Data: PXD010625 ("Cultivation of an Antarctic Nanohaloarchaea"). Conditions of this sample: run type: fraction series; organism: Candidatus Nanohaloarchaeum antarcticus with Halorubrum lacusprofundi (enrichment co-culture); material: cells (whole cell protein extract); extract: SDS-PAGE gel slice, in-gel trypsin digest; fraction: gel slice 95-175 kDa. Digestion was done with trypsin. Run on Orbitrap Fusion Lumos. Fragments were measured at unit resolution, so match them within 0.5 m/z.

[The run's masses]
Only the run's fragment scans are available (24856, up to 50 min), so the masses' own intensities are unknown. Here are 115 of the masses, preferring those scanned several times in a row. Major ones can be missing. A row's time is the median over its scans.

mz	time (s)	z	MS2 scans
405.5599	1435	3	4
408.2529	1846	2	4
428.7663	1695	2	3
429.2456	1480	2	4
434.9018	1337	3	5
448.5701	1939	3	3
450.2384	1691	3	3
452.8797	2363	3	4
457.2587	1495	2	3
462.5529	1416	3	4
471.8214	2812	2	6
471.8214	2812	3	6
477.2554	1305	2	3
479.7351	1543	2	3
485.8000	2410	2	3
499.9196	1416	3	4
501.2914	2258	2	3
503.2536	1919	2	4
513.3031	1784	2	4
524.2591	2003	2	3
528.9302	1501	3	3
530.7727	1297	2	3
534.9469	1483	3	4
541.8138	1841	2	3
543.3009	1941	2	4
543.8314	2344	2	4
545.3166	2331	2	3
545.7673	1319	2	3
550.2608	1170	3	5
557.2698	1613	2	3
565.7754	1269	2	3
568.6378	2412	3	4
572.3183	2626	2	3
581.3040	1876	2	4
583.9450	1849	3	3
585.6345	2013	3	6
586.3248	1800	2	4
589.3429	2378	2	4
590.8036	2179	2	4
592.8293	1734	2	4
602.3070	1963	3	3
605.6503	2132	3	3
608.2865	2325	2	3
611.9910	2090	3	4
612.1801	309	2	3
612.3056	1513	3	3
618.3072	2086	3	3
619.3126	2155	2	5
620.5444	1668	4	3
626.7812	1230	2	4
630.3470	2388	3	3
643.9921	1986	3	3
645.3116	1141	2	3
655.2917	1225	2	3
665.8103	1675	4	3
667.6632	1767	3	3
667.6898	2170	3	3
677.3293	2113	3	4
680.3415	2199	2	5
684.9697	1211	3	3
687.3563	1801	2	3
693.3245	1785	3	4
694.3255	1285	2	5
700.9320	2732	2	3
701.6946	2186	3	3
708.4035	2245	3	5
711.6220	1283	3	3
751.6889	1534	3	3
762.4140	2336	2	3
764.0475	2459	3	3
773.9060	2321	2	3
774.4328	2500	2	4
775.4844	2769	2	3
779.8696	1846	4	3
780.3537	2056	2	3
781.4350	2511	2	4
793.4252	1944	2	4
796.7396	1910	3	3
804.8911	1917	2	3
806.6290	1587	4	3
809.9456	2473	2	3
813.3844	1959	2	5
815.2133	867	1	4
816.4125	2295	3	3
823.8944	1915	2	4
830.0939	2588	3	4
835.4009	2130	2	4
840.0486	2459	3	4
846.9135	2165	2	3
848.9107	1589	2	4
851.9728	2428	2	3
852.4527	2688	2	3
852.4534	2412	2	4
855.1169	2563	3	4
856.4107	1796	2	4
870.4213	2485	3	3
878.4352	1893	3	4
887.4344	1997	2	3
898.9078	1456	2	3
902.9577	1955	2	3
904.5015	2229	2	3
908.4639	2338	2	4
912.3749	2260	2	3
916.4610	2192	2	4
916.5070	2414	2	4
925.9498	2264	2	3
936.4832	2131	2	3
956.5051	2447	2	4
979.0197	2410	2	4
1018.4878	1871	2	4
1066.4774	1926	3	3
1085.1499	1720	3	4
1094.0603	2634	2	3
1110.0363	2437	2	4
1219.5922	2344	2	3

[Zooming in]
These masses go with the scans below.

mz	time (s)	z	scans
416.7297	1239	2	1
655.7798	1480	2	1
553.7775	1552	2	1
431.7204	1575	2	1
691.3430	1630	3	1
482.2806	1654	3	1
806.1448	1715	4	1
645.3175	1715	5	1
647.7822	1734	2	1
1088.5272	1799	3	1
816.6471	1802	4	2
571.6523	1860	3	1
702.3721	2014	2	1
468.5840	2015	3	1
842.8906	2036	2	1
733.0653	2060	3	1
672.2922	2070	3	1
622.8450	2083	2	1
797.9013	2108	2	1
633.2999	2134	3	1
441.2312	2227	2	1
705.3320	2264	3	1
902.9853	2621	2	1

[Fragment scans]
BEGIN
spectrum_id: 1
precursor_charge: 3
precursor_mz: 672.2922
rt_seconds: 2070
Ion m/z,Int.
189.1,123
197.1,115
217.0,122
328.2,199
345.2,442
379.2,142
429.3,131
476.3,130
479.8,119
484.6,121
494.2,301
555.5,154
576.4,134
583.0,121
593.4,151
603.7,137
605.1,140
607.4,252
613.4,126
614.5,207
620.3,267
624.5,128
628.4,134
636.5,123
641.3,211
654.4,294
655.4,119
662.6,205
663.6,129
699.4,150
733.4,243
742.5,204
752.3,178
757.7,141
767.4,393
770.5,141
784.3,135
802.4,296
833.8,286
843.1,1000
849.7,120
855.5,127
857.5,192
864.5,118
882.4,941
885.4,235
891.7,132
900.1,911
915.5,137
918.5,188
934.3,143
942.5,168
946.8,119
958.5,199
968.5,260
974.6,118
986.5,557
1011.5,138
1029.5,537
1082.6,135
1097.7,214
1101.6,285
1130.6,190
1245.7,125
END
Top candidate: DTNPRDWTFDC[Carbamidomethyl]IDTMK, probability 0.99
Peak assignments:
843.1,y13++
882.4,y7
900.1,y14++
986.5,b8
1029.5,y8
767.4,y6
494.2,y4
607.4,y5
885.4,b7
1130.6,y9
752.3,b12-H2O++
699.4,b6
379.2,y3
1011.5,y8-H2O
189.1,a2
217.0,b2

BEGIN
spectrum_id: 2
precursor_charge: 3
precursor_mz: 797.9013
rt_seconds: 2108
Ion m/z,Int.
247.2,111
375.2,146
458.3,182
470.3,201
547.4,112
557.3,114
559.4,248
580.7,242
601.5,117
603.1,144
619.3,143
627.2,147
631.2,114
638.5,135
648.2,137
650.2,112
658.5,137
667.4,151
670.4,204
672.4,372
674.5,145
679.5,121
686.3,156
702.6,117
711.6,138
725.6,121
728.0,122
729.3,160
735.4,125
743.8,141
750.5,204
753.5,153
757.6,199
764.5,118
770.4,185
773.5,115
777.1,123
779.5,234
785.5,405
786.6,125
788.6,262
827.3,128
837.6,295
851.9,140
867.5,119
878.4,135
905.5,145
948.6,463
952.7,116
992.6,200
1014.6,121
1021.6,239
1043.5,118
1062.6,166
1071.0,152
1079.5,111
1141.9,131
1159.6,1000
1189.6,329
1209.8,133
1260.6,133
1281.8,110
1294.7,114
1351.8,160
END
Top candidate: no peptide assigned

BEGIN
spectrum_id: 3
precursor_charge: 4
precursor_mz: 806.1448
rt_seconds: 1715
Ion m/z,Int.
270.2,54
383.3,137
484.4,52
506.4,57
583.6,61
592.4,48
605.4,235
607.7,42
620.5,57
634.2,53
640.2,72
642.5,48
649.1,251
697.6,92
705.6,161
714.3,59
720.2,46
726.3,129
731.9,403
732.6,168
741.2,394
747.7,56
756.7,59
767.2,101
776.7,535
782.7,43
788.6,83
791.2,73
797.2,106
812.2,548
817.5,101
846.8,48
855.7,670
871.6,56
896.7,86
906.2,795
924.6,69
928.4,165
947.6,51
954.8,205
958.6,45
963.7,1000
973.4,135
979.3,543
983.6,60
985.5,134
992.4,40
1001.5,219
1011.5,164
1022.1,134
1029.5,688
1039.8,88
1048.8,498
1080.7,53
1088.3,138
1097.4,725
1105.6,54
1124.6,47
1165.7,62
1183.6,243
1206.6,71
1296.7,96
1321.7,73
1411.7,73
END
Top candidate: ASEPTRGDNTPGLDTSAAALGHERPDVPAYR, probability 0.99
Peak assignments:
963.7,y18++ or b20++
906.2,y17++
1097.4,y21++
1029.5,b10
855.7,y16++
812.2,y15++
979.3,y28+++
776.7,y14++
1048.8,y20++
731.9,y21+++
741.2,y13++
649.1,b13++ or y11++
1183.6,b12
605.4,y5
1001.5,a10
928.4,b9
1011.5,b10-H2O
705.6,y12++
1088.3,y21-H2O++
973.4,y8
1022.1,y29+++
817.5,y7
1296.7,y11 or b13
1039.8,y20-H2O++
1411.7,b14
620.5,y10++
506.4,y4
871.6,b18++
270.2,b3-H2O
592.4,b12++

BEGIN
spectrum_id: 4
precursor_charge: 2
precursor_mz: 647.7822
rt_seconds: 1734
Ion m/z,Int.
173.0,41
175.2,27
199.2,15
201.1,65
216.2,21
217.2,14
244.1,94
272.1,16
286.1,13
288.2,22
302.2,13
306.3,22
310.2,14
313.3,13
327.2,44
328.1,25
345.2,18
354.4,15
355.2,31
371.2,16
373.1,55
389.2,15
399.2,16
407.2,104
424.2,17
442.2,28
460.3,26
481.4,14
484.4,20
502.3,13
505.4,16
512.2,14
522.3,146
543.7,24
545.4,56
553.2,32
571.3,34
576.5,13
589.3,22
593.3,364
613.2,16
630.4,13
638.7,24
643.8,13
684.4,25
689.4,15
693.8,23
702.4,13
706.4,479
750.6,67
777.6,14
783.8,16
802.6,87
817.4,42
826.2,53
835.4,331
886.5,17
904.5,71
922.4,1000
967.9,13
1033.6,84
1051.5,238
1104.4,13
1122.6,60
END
Top candidate: GDAESELADTMR, probability 0.99
Peak assignments:
922.4,y8
706.4,y6
593.3,y5
835.4,y7
1051.5,y9
522.3,y4
407.2,y3
244.1,b3
1033.6,y9-H2O
904.5,y8-H2O
1122.6,y10
373.1,b4
817.4,y7-H2O
173.0,b2
571.3,b6-H2O
355.2,b4-H2O
442.2,b5-H2O
175.2,y1
460.3,b5
684.4,b7-H2O
638.7,prec-H2O++
306.3,y2
288.2,y2-H2O
589.3,b6
216.2,a3

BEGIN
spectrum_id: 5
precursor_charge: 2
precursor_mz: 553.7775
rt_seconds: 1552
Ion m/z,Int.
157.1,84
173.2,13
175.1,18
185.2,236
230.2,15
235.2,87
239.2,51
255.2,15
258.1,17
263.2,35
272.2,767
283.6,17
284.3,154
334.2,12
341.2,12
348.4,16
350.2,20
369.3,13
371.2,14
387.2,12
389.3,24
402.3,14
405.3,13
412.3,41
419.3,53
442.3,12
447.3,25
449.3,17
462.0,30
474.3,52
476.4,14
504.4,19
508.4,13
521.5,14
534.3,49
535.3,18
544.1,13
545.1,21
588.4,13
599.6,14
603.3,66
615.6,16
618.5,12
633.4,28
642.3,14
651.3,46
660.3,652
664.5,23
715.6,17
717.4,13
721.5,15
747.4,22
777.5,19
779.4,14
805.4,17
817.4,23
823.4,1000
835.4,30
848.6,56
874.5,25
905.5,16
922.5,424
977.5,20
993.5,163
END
Top candidate: LAVYGESDPR, probability 0.99
Peak assignments:
823.4,y7
272.2,y2
660.3,y6
922.5,y8
185.2,b2
993.5,y9
284.3,b3
157.1,y1-H2O or a2
603.3,y5
419.3,a4
474.3,y4
412.3,y7++
835.4,b8
462.0,y8++
633.4,b6
447.3,b4
817.4,b8-H2O
545.1,prec-H2O++

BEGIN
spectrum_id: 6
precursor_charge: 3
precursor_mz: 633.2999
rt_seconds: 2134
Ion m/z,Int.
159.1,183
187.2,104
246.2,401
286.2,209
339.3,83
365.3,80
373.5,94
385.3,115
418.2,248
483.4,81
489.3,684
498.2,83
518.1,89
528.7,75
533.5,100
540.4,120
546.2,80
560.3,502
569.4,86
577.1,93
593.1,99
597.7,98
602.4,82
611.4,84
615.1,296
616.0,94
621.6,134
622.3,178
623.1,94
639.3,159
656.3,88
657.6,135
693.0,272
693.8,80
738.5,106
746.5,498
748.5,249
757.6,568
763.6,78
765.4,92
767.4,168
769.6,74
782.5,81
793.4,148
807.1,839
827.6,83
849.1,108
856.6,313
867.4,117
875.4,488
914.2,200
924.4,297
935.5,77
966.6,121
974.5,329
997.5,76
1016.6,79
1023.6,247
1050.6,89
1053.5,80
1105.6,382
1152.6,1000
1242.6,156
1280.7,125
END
Top candidate: ADVVEAAHMVEWAAGDAR, probability 0.99
Peak assignments:
1152.6,b11
807.1,y15++
489.3,y5
757.6,y14++
560.3,y6
746.5,y7
875.4,y8
246.2,y2
1105.6,y10
974.5,y9
856.6,y16++
924.4,b9
693.0,y13++
748.5,y14-H2O++
418.2,y4
1023.6,b10
286.2,b3
914.2,y17++
159.1,W immonium
622.3,y11++
1242.6,y11
793.4,b8
657.6,y12++
385.3,b4
187.2,b2
577.1,b11++
765.4,a8
656.3,b7
769.6,b15++

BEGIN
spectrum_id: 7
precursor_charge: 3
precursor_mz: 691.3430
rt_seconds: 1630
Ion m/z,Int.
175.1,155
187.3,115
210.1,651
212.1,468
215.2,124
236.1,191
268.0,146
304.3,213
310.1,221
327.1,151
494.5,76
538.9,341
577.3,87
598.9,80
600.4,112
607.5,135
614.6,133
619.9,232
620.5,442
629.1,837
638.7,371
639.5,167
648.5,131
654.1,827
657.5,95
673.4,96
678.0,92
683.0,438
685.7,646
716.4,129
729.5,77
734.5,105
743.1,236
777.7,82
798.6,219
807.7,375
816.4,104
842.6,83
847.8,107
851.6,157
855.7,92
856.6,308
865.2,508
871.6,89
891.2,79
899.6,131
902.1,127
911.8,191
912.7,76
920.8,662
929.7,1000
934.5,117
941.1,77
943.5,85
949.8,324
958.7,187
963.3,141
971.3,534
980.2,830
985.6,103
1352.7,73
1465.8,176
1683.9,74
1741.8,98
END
Top candidate: LTEDELDIRHQDFERR, probability 0.99
Peak assignments:
929.7,y14++
629.1,y9++
980.2,y15++
654.1,y15+++
685.7,prec-H2O+++
865.2,y13++
807.7,y12++
538.9,y12+++
949.8,b15++
743.1,y11++
619.9,y9-H2O++ or y14+++
304.3,y4++
1465.8,b12
175.1,y1
607.5,y4
215.2,b2
187.3,a2
816.4,b7
1741.8,b14
673.4,a6
871.6,b14++
577.3,y13+++
494.5,y7++

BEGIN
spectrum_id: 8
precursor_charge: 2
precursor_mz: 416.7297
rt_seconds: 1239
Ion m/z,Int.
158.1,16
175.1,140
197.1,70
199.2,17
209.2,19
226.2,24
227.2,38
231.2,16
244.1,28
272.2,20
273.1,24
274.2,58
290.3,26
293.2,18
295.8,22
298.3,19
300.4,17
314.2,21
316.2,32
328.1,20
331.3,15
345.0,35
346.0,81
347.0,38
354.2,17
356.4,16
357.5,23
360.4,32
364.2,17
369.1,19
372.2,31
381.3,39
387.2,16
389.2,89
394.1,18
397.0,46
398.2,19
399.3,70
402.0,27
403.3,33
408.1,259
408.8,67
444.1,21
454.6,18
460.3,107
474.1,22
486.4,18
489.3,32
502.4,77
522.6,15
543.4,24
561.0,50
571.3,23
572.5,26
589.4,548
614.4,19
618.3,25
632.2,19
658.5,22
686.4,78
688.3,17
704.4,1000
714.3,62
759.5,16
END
Top candidate: KDSLVDR, probability 0.99
Peak assignments:
704.4,y6
589.4,y5
175.1,y1
389.2,y3
686.4,y6-H2O
502.4,y4
227.2,b2-NH3
372.2,y3-NH3
244.1,b2
290.3,y2
543.4,b5
226.2,b2-H2O
273.1,y2-NH3
571.3,y5-H2O
658.5,b6
314.2,b3-NH3

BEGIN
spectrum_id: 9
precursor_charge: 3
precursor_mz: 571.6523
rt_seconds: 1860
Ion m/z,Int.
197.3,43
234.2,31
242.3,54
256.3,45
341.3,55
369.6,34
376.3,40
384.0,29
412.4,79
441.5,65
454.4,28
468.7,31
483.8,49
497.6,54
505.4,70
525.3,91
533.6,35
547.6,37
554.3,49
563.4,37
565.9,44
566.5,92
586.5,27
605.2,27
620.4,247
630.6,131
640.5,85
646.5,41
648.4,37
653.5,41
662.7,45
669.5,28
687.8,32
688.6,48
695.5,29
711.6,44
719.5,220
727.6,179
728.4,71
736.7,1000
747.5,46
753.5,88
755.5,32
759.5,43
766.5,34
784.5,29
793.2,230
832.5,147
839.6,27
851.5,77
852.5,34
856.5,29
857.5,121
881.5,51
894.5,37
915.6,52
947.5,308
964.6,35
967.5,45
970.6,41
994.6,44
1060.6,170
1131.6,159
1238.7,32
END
Top candidate: KLPDKAIDLVDEAASK, probability 0.99
Peak assignments:
736.7,y14++
947.5,y9
620.4,y6
793.2,y15++
719.5,y7
727.6,y14-H2O++
1060.6,y10
1131.6,y11
832.5,y8
630.6,y12++
566.5,y11++
505.4,y5
441.5,b8++
242.3,b2
881.5,b8
994.6,b9
653.5,b6
376.3,y4
547.6,b10++
766.5,b7
234.2,y2
669.5,b12++
454.4,b4

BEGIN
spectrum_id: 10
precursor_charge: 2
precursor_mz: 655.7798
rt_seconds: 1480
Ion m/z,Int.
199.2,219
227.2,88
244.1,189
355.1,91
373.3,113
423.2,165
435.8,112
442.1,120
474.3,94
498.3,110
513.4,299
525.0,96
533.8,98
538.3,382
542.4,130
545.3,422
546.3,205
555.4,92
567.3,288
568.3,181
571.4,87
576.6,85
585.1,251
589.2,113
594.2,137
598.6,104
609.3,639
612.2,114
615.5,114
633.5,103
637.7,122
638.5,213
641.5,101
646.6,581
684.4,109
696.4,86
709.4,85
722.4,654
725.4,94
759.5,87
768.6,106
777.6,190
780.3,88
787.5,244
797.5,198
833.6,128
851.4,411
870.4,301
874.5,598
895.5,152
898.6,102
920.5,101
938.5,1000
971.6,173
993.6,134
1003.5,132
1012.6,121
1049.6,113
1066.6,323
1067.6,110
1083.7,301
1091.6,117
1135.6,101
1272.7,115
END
Relative to scan 4, the neutral mass is about 16.00 Da heavier. Recurring here: that scan's b3, b4 and b6. Shifted by that mass: that scan's y3 to 423.2, y4 to 538.3, y5 to 609.3, y6 to 722.4, y7 to 851.4.
Top candidate: GDAESELADTM[Oxidation]R, probability 0.99
Peak assignments:
938.5,y8
722.4,y6
609.3,y5
646.6,prec-H2O++
851.4,y7
538.3,y4
870.4,b9-H2O
244.1,b3
423.2,y3
442.1,b5-H2O
589.2,b6
373.3,b4
920.5,y8-H2O
355.1,b4-H2O

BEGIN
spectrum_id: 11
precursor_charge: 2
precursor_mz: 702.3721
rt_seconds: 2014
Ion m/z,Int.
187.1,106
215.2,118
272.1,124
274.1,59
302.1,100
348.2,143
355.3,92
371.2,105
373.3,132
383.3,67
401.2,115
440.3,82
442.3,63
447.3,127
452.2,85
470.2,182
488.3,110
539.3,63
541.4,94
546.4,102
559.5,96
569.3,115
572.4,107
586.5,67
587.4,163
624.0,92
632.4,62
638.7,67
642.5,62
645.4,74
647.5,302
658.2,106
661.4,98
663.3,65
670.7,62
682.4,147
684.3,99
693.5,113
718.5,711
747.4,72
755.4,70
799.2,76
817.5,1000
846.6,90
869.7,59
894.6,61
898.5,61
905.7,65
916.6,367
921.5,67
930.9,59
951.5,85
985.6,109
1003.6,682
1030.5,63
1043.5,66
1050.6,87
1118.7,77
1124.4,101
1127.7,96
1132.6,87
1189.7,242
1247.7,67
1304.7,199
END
Top candidate: VDGESVVATVVSGGK, probability 0.99
Peak assignments:
817.5,y9
718.5,y8
1003.6,y11
916.6,y10
647.5,y7
1189.7,y13
1304.7,y14
470.2,b5-H2O
587.4,b6
348.2,y4
373.3,a4
447.3,y5
272.1,b3
215.2,b2
401.2,b4
569.3,b6-H2O
693.5,prec-H2O++
488.3,b5
985.6,y11-H2O
187.1,a2 or y2-NH3
546.4,y6
1132.6,y12
586.5,y13-H2O++
383.3,b4-H2O
898.5,y10-H2O

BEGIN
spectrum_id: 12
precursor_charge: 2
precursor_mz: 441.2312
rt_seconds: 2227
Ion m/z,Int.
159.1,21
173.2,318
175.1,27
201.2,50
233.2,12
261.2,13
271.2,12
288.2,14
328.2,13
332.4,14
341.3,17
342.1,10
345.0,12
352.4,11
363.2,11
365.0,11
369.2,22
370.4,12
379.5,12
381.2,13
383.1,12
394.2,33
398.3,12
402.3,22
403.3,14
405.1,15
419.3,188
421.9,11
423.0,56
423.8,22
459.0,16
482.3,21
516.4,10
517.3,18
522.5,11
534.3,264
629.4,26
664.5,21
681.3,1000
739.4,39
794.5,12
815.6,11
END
Top candidate: SLFDMIR, probability 0.99
Peak assignments:
681.3,y5
173.2,a2
534.3,y4
419.3,y3
201.2,b2
175.1,y1
402.3,y3-NH3
664.5,y5-NH3

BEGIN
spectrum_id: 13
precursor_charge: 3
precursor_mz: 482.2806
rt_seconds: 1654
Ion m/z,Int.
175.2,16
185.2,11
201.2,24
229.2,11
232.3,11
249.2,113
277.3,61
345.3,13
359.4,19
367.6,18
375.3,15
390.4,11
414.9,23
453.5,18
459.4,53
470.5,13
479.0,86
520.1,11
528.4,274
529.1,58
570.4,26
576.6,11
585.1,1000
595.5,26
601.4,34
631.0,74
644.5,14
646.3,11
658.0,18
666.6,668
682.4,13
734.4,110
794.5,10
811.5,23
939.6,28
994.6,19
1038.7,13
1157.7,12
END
Top candidate: IYIVQARPETVR, probability 0.99
Peak assignments:
585.1,y10++
666.6,y11++
528.4,y9++
249.2,a2
479.0,y8++
277.3,b2
601.4,y5
939.6,y8-NH3
414.9,y7++
811.5,y7-NH3

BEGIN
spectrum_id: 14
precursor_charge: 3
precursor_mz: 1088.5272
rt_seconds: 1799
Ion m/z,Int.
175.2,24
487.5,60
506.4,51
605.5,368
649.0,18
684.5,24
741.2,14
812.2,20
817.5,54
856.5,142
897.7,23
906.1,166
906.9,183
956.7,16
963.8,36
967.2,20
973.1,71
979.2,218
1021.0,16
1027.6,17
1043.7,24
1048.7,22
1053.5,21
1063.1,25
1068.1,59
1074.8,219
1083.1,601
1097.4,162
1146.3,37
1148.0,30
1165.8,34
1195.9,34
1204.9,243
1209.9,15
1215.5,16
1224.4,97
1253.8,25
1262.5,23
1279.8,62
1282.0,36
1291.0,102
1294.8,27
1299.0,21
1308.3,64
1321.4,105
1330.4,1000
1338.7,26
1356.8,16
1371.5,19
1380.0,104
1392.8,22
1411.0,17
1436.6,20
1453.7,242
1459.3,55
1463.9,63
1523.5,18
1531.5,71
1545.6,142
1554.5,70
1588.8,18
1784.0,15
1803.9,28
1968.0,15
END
Compared with scan 3, this peptide measures about 42.01 Da heavier. Recurring here: that scan's y4, y5, y7, y15++, y17++, y20++, y21++ and y28+++. Moved by the same mass: that scan's b14 to 1453.7.
Top candidate: [Acetyl]-ASEPTRGDNTPGLDTSAAALGHERPDVPAYR, probability 0.99
Peak assignments:
1330.4,b26++
605.5,y5
1204.9,y23++
1453.7,b14
979.2,y28+++
906.9,y26-H2O+++
906.1,y17++
1097.4,y21++
1545.6,b30++
856.5,b8
1321.4,b26-H2O++
1380.0,b27++
1291.0,y25++
1224.4,b24++
1279.8,y11-NH3
487.5,y8++
817.5,y7
506.4,y4
1146.3,b23++
963.8,y18++
1148.0,y22++
1338.7,b13
684.5,b6
175.2,y1
1262.5,y24++
1392.8,y12-NH3
1048.7,y20++
1053.5,b10-H2O
812.2,y15++
1436.6,b14-NH3
1784.0,b18
1968.0,b20

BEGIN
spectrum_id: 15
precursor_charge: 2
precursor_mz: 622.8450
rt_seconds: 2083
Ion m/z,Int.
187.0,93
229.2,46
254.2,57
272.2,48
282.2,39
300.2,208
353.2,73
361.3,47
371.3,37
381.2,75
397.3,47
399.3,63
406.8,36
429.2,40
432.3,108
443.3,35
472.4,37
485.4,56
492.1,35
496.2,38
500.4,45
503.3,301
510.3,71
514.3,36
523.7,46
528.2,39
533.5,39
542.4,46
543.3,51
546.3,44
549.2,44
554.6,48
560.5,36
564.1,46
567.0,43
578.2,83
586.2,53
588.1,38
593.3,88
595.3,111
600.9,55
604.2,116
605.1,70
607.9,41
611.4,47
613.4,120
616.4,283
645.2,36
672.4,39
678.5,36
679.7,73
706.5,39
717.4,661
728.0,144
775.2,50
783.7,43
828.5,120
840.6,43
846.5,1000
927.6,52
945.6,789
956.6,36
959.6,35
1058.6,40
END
Top candidate: EGIVETIAAVSR, probability 0.99
Peak assignments:
846.5,y8
945.6,y9
717.4,y7
503.3,y5
616.4,y6
300.2,b3
828.5,y8-H2O
432.3,y4
187.0,b2
381.2,b4-H2O
510.3,b5-H2O
399.3,b4
485.4,y5-H2O
927.6,y9-H2O
272.2,a3
611.4,b6-H2O
361.3,y3
1058.6,y10
282.2,b3-H2O
371.3,a4

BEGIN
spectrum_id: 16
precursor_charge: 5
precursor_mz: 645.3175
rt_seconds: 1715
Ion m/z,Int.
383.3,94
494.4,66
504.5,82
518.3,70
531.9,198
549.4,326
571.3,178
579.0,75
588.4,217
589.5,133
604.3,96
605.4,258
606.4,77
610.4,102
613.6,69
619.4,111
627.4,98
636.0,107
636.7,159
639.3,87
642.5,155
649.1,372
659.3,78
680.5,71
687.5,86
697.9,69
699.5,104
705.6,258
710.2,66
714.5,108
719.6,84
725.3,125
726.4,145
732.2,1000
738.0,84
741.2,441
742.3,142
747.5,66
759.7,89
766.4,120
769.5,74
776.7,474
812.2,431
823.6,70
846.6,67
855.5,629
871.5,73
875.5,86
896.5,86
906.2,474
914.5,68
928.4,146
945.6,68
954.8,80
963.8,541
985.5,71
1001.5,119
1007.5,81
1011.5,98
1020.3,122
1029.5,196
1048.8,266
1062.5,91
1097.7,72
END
Top candidate: ASEPTRGDNTPGLDTSAAALGHERPDVPAYR at M+1, probability 0.99
Peak assignments:
732.2,y21+++
855.5,y16++
963.8,y18++ or b20++
906.2,y17++
776.7,y14++
741.2,y13++
812.2,y15++
649.1,b13++ or y11++
1048.8,y20++
605.4,y5
705.6,y12++
588.4,y5-NH3
1029.5,b10
642.5,b6
928.4,b9
1020.3,y19++
1001.5,a10
699.5,b7
606.4,y5 13C
871.5,b18++
680.5,y19+++
846.6,y16-H2O++

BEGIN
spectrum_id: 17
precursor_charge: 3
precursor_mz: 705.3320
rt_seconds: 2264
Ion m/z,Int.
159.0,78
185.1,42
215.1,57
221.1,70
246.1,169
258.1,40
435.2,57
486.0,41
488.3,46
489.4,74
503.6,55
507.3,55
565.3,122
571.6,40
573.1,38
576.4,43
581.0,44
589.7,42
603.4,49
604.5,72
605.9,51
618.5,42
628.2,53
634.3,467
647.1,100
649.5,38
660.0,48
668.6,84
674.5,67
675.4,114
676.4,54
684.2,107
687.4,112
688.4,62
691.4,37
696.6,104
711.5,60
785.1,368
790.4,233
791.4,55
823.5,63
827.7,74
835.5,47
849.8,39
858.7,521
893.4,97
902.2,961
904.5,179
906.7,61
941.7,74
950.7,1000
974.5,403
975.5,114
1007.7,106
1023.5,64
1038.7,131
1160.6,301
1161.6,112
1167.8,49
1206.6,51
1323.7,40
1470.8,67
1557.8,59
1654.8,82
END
Top candidate: VDPSFFERLEAEEGFDAR, probability 0.99
Peak assignments:
950.7,y16++
902.2,y15++
858.7,y14++
634.3,y16+++
785.1,y13++
246.1,y2
565.3,y5
675.4,b6-H2O
1007.7,y17++
647.1,y11++
1023.5,y9
823.5,y7
215.1,b2
676.4,b6-H2O 13C

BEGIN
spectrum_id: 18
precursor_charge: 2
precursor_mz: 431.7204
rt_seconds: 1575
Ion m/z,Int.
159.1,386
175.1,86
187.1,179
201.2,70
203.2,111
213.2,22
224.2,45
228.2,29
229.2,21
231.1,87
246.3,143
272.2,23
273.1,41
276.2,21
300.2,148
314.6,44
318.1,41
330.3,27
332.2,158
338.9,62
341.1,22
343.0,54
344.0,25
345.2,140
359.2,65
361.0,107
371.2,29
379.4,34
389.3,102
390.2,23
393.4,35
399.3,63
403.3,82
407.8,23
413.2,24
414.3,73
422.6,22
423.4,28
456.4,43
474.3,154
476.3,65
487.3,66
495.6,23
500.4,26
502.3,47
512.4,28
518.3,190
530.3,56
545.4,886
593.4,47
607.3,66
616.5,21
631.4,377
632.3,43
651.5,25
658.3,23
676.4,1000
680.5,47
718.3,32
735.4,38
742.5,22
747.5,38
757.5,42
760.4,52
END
Top candidate: DAMAEVVK, probability 0.99
Peak assignments:
676.4,y6
545.4,y5
159.1,a2
518.3,b5
187.1,b2
474.3,y4
300.2,b3-H2O
246.3,y2
345.2,y3
389.3,b4
456.4,y4-H2O
318.1,b3
747.5,y7
228.2,y2-H2O
371.2,b4-H2O
390.2,b4 13C
658.3,y6-H2O

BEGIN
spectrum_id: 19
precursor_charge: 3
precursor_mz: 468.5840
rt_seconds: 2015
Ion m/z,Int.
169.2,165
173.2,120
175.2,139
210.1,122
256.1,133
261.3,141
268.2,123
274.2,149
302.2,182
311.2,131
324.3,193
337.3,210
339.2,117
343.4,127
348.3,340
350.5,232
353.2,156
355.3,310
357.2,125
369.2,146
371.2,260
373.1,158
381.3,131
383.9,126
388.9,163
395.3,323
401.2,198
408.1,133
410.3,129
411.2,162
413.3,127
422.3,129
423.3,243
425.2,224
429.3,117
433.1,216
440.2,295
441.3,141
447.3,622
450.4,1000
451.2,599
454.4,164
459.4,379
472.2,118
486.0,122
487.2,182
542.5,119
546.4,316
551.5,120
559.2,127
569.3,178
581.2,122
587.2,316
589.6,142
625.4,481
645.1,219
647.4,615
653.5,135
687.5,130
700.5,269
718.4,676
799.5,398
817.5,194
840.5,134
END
The same neutral mass as scan 11, at another charge and at about the same time. Shared peaks include scan 11's b4, b6, y4, y5, y6, y7, y8 and y9.
Top candidate: VDGESVVATVVSGGK, probability 0.99
Peak assignments:
718.4,y8
447.3,y5
647.4,y7
348.3,y4
546.4,y6
587.2,b6
401.2,b4
817.5,y9
324.3,y7++
569.3,b6-H2O
261.3,y3
840.5,b9-H2O

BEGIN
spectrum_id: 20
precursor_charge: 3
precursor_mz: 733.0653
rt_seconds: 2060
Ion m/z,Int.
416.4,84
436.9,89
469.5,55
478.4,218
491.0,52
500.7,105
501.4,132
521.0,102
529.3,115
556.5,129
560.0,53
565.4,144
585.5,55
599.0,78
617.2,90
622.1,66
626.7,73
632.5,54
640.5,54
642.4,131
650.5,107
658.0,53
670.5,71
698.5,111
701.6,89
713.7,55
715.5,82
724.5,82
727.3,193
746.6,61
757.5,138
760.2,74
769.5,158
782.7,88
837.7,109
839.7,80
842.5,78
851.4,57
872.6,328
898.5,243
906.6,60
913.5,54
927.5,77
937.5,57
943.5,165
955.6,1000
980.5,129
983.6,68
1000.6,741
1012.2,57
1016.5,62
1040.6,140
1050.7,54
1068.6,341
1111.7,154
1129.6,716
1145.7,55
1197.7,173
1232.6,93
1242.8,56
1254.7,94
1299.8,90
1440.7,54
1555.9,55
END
Top candidate: IGRIEEAEGIEGADDLLKLR, probability 0.99
Peak assignments:
955.6,b9 or b18++
1000.6,y9
1129.6,y10
1068.6,b10
872.6,y7
898.5,b8
478.4,b9++
727.3,prec-H2O+++
1197.7,b11
943.5,y8
769.5,b7 or b15-H2O++
565.4,y10++
757.5,y6
642.4,y5
556.5,y10-H2O++
529.3,y4
698.5,b6
650.5,y12++
500.7,y14+++ or y9++
1254.7,b12
1299.8,y12
436.9,y7++
416.4,y3
983.6,y9-NH3
622.1,y11++
1012.2,b19++
937.5,b9-H2O
1242.8,y11
1555.9,b15
1050.7,b10-H2O
1440.7,b14

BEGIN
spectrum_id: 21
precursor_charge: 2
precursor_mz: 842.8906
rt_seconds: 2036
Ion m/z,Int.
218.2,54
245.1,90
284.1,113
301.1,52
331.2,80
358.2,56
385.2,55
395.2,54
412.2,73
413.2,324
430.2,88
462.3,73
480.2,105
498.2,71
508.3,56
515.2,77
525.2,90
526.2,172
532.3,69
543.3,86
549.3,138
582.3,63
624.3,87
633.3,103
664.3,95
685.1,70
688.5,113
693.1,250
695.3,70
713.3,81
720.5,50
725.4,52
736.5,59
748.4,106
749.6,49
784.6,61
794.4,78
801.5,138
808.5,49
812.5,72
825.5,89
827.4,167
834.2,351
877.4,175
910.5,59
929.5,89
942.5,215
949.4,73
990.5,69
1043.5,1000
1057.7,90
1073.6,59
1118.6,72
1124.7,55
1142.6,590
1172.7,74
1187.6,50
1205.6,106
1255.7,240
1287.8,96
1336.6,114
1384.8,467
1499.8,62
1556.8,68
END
Top candidate: QGDELVTDYDSMIAK, probability 0.99
Peak assignments:
1043.5,y9
1142.6,y10
1384.8,y12
834.2,prec-H2O++
413.2,b4-NH3
693.1,y12++
1255.7,y11
942.5,y8
526.2,b5-NH3
827.4,y7
549.3,y5
1336.6,b12-H2O
284.1,b3-NH3
1205.6,b11-H2O
664.3,y6
525.2,b5-H2O
430.2,b4
624.3,b6-H2O
543.3,b5
331.2,y3
515.2,a5
412.2,b4-H2O
462.3,y4
1118.6,b10-H2O
532.3,y5-NH3
1556.8,y14
1499.8,y13
1124.7,y10-H2O
218.2,y2
301.1,b3
725.4,b7-H2O

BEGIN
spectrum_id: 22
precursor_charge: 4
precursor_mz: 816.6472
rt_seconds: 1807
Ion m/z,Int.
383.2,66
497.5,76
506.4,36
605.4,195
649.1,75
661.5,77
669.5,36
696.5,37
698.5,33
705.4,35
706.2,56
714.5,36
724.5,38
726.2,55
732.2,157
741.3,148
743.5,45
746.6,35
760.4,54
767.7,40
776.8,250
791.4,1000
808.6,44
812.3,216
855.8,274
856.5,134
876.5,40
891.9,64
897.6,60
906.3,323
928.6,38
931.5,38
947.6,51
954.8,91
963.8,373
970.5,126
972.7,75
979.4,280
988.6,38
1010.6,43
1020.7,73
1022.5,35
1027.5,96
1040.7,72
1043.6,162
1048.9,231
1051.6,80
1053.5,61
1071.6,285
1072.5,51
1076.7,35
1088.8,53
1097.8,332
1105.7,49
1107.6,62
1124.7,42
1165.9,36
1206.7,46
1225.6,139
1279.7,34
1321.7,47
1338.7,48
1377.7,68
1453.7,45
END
Same neutral mass as scan 14, in a different charge state and at about the same time. Shared peaks include that scan's b8, b13, b14, y4, y5, y17++, y18++ and y20++.
Top candidate: [Acetyl]-ASEPTRGDNTPGLDTSAAALGHERPDVPAYR, probability 0.99
Peak assignments:
963.8,y18++
906.3,y17++
1071.6,b10
855.8,y16++
776.8,y14++
1048.9,y20++
605.4,y5
1043.6,a10
741.3,b7 or y13++
1225.6,b12
856.5,b8
970.5,b9
954.8,y18-H2O++
1053.5,b10-H2O
1072.5,b10 13C
1338.7,b13
1453.7,b14
506.4,y4
705.4,y12++
1279.7,y11-NH3

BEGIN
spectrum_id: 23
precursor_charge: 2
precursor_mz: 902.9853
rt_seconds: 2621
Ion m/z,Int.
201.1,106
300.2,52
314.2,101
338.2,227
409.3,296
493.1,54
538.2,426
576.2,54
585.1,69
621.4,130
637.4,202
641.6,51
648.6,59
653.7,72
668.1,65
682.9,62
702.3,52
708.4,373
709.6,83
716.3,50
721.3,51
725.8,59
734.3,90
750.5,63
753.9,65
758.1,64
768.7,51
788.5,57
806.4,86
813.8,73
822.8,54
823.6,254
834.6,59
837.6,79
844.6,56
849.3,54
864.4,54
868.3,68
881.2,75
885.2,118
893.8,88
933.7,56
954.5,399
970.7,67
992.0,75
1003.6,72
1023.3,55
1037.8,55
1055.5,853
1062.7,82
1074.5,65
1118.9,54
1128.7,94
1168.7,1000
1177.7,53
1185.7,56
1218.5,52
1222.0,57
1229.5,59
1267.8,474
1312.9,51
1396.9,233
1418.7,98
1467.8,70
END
Top candidate: [Gln->pyro-Glu]-QLLAEVLTMDSPHVIR, probability 0.99
Peak assignments:
1168.7,y10
1055.5,y9
1267.8,y11
538.2,b5
954.5,y8
708.4,y6
409.3,b4
823.6,y7
1396.9,y12
338.2,b3
637.4,b6
621.4,y5
1418.7,b13
734.3,y13++
893.8,prec-H2O++
806.4,y7-NH3
709.6,y6 13C
1467.8,y13
750.5,b7
834.6,b8-NH3

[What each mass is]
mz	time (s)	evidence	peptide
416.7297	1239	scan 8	KDSLVDR
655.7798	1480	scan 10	GDAESELADTM[Oxidation]R
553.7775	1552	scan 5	LAVYGESDPR
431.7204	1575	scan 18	DAMAEVVK
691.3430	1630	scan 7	LTEDELDIRHQDFERR
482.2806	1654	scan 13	IYIVQARPETVR
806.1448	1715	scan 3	ASEPTRGDNTPGLDTSAAALGHERPDVPAYR
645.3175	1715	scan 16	ASEPTRGDNTPGLDTSAAALGHERPDVPAYR at M+1
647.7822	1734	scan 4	GDAESELADTMR
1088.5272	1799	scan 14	[Acetyl]-ASEPTRGDNTPGLDTSAAALGHERPDVPAYR
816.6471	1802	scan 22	[Acetyl]-ASEPTRGDNTPGLDTSAAALGHERPDVPAYR
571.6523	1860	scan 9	KLPDKAIDLVDEAASK
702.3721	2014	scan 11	VDGESVVATVVSGGK
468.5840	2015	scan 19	VDGESVVATVVSGGK
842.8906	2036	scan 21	QGDELVTDYDSMIAK
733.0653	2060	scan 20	IGRIEEAEGIEGADDLLKLR
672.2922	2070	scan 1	DTNPRDWTFDC[Carbamidomethyl]IDTMK
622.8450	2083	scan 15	EGIVETIAAVSR
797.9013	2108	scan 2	unlabelled
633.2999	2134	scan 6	ADVVEAAHMVEWAAGDAR
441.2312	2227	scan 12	SLFDMIR
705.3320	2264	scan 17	VDPSFFERLEAEEGFDAR
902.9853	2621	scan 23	[Gln->pyro-Glu]-QLLAEVLTMDSPHVIR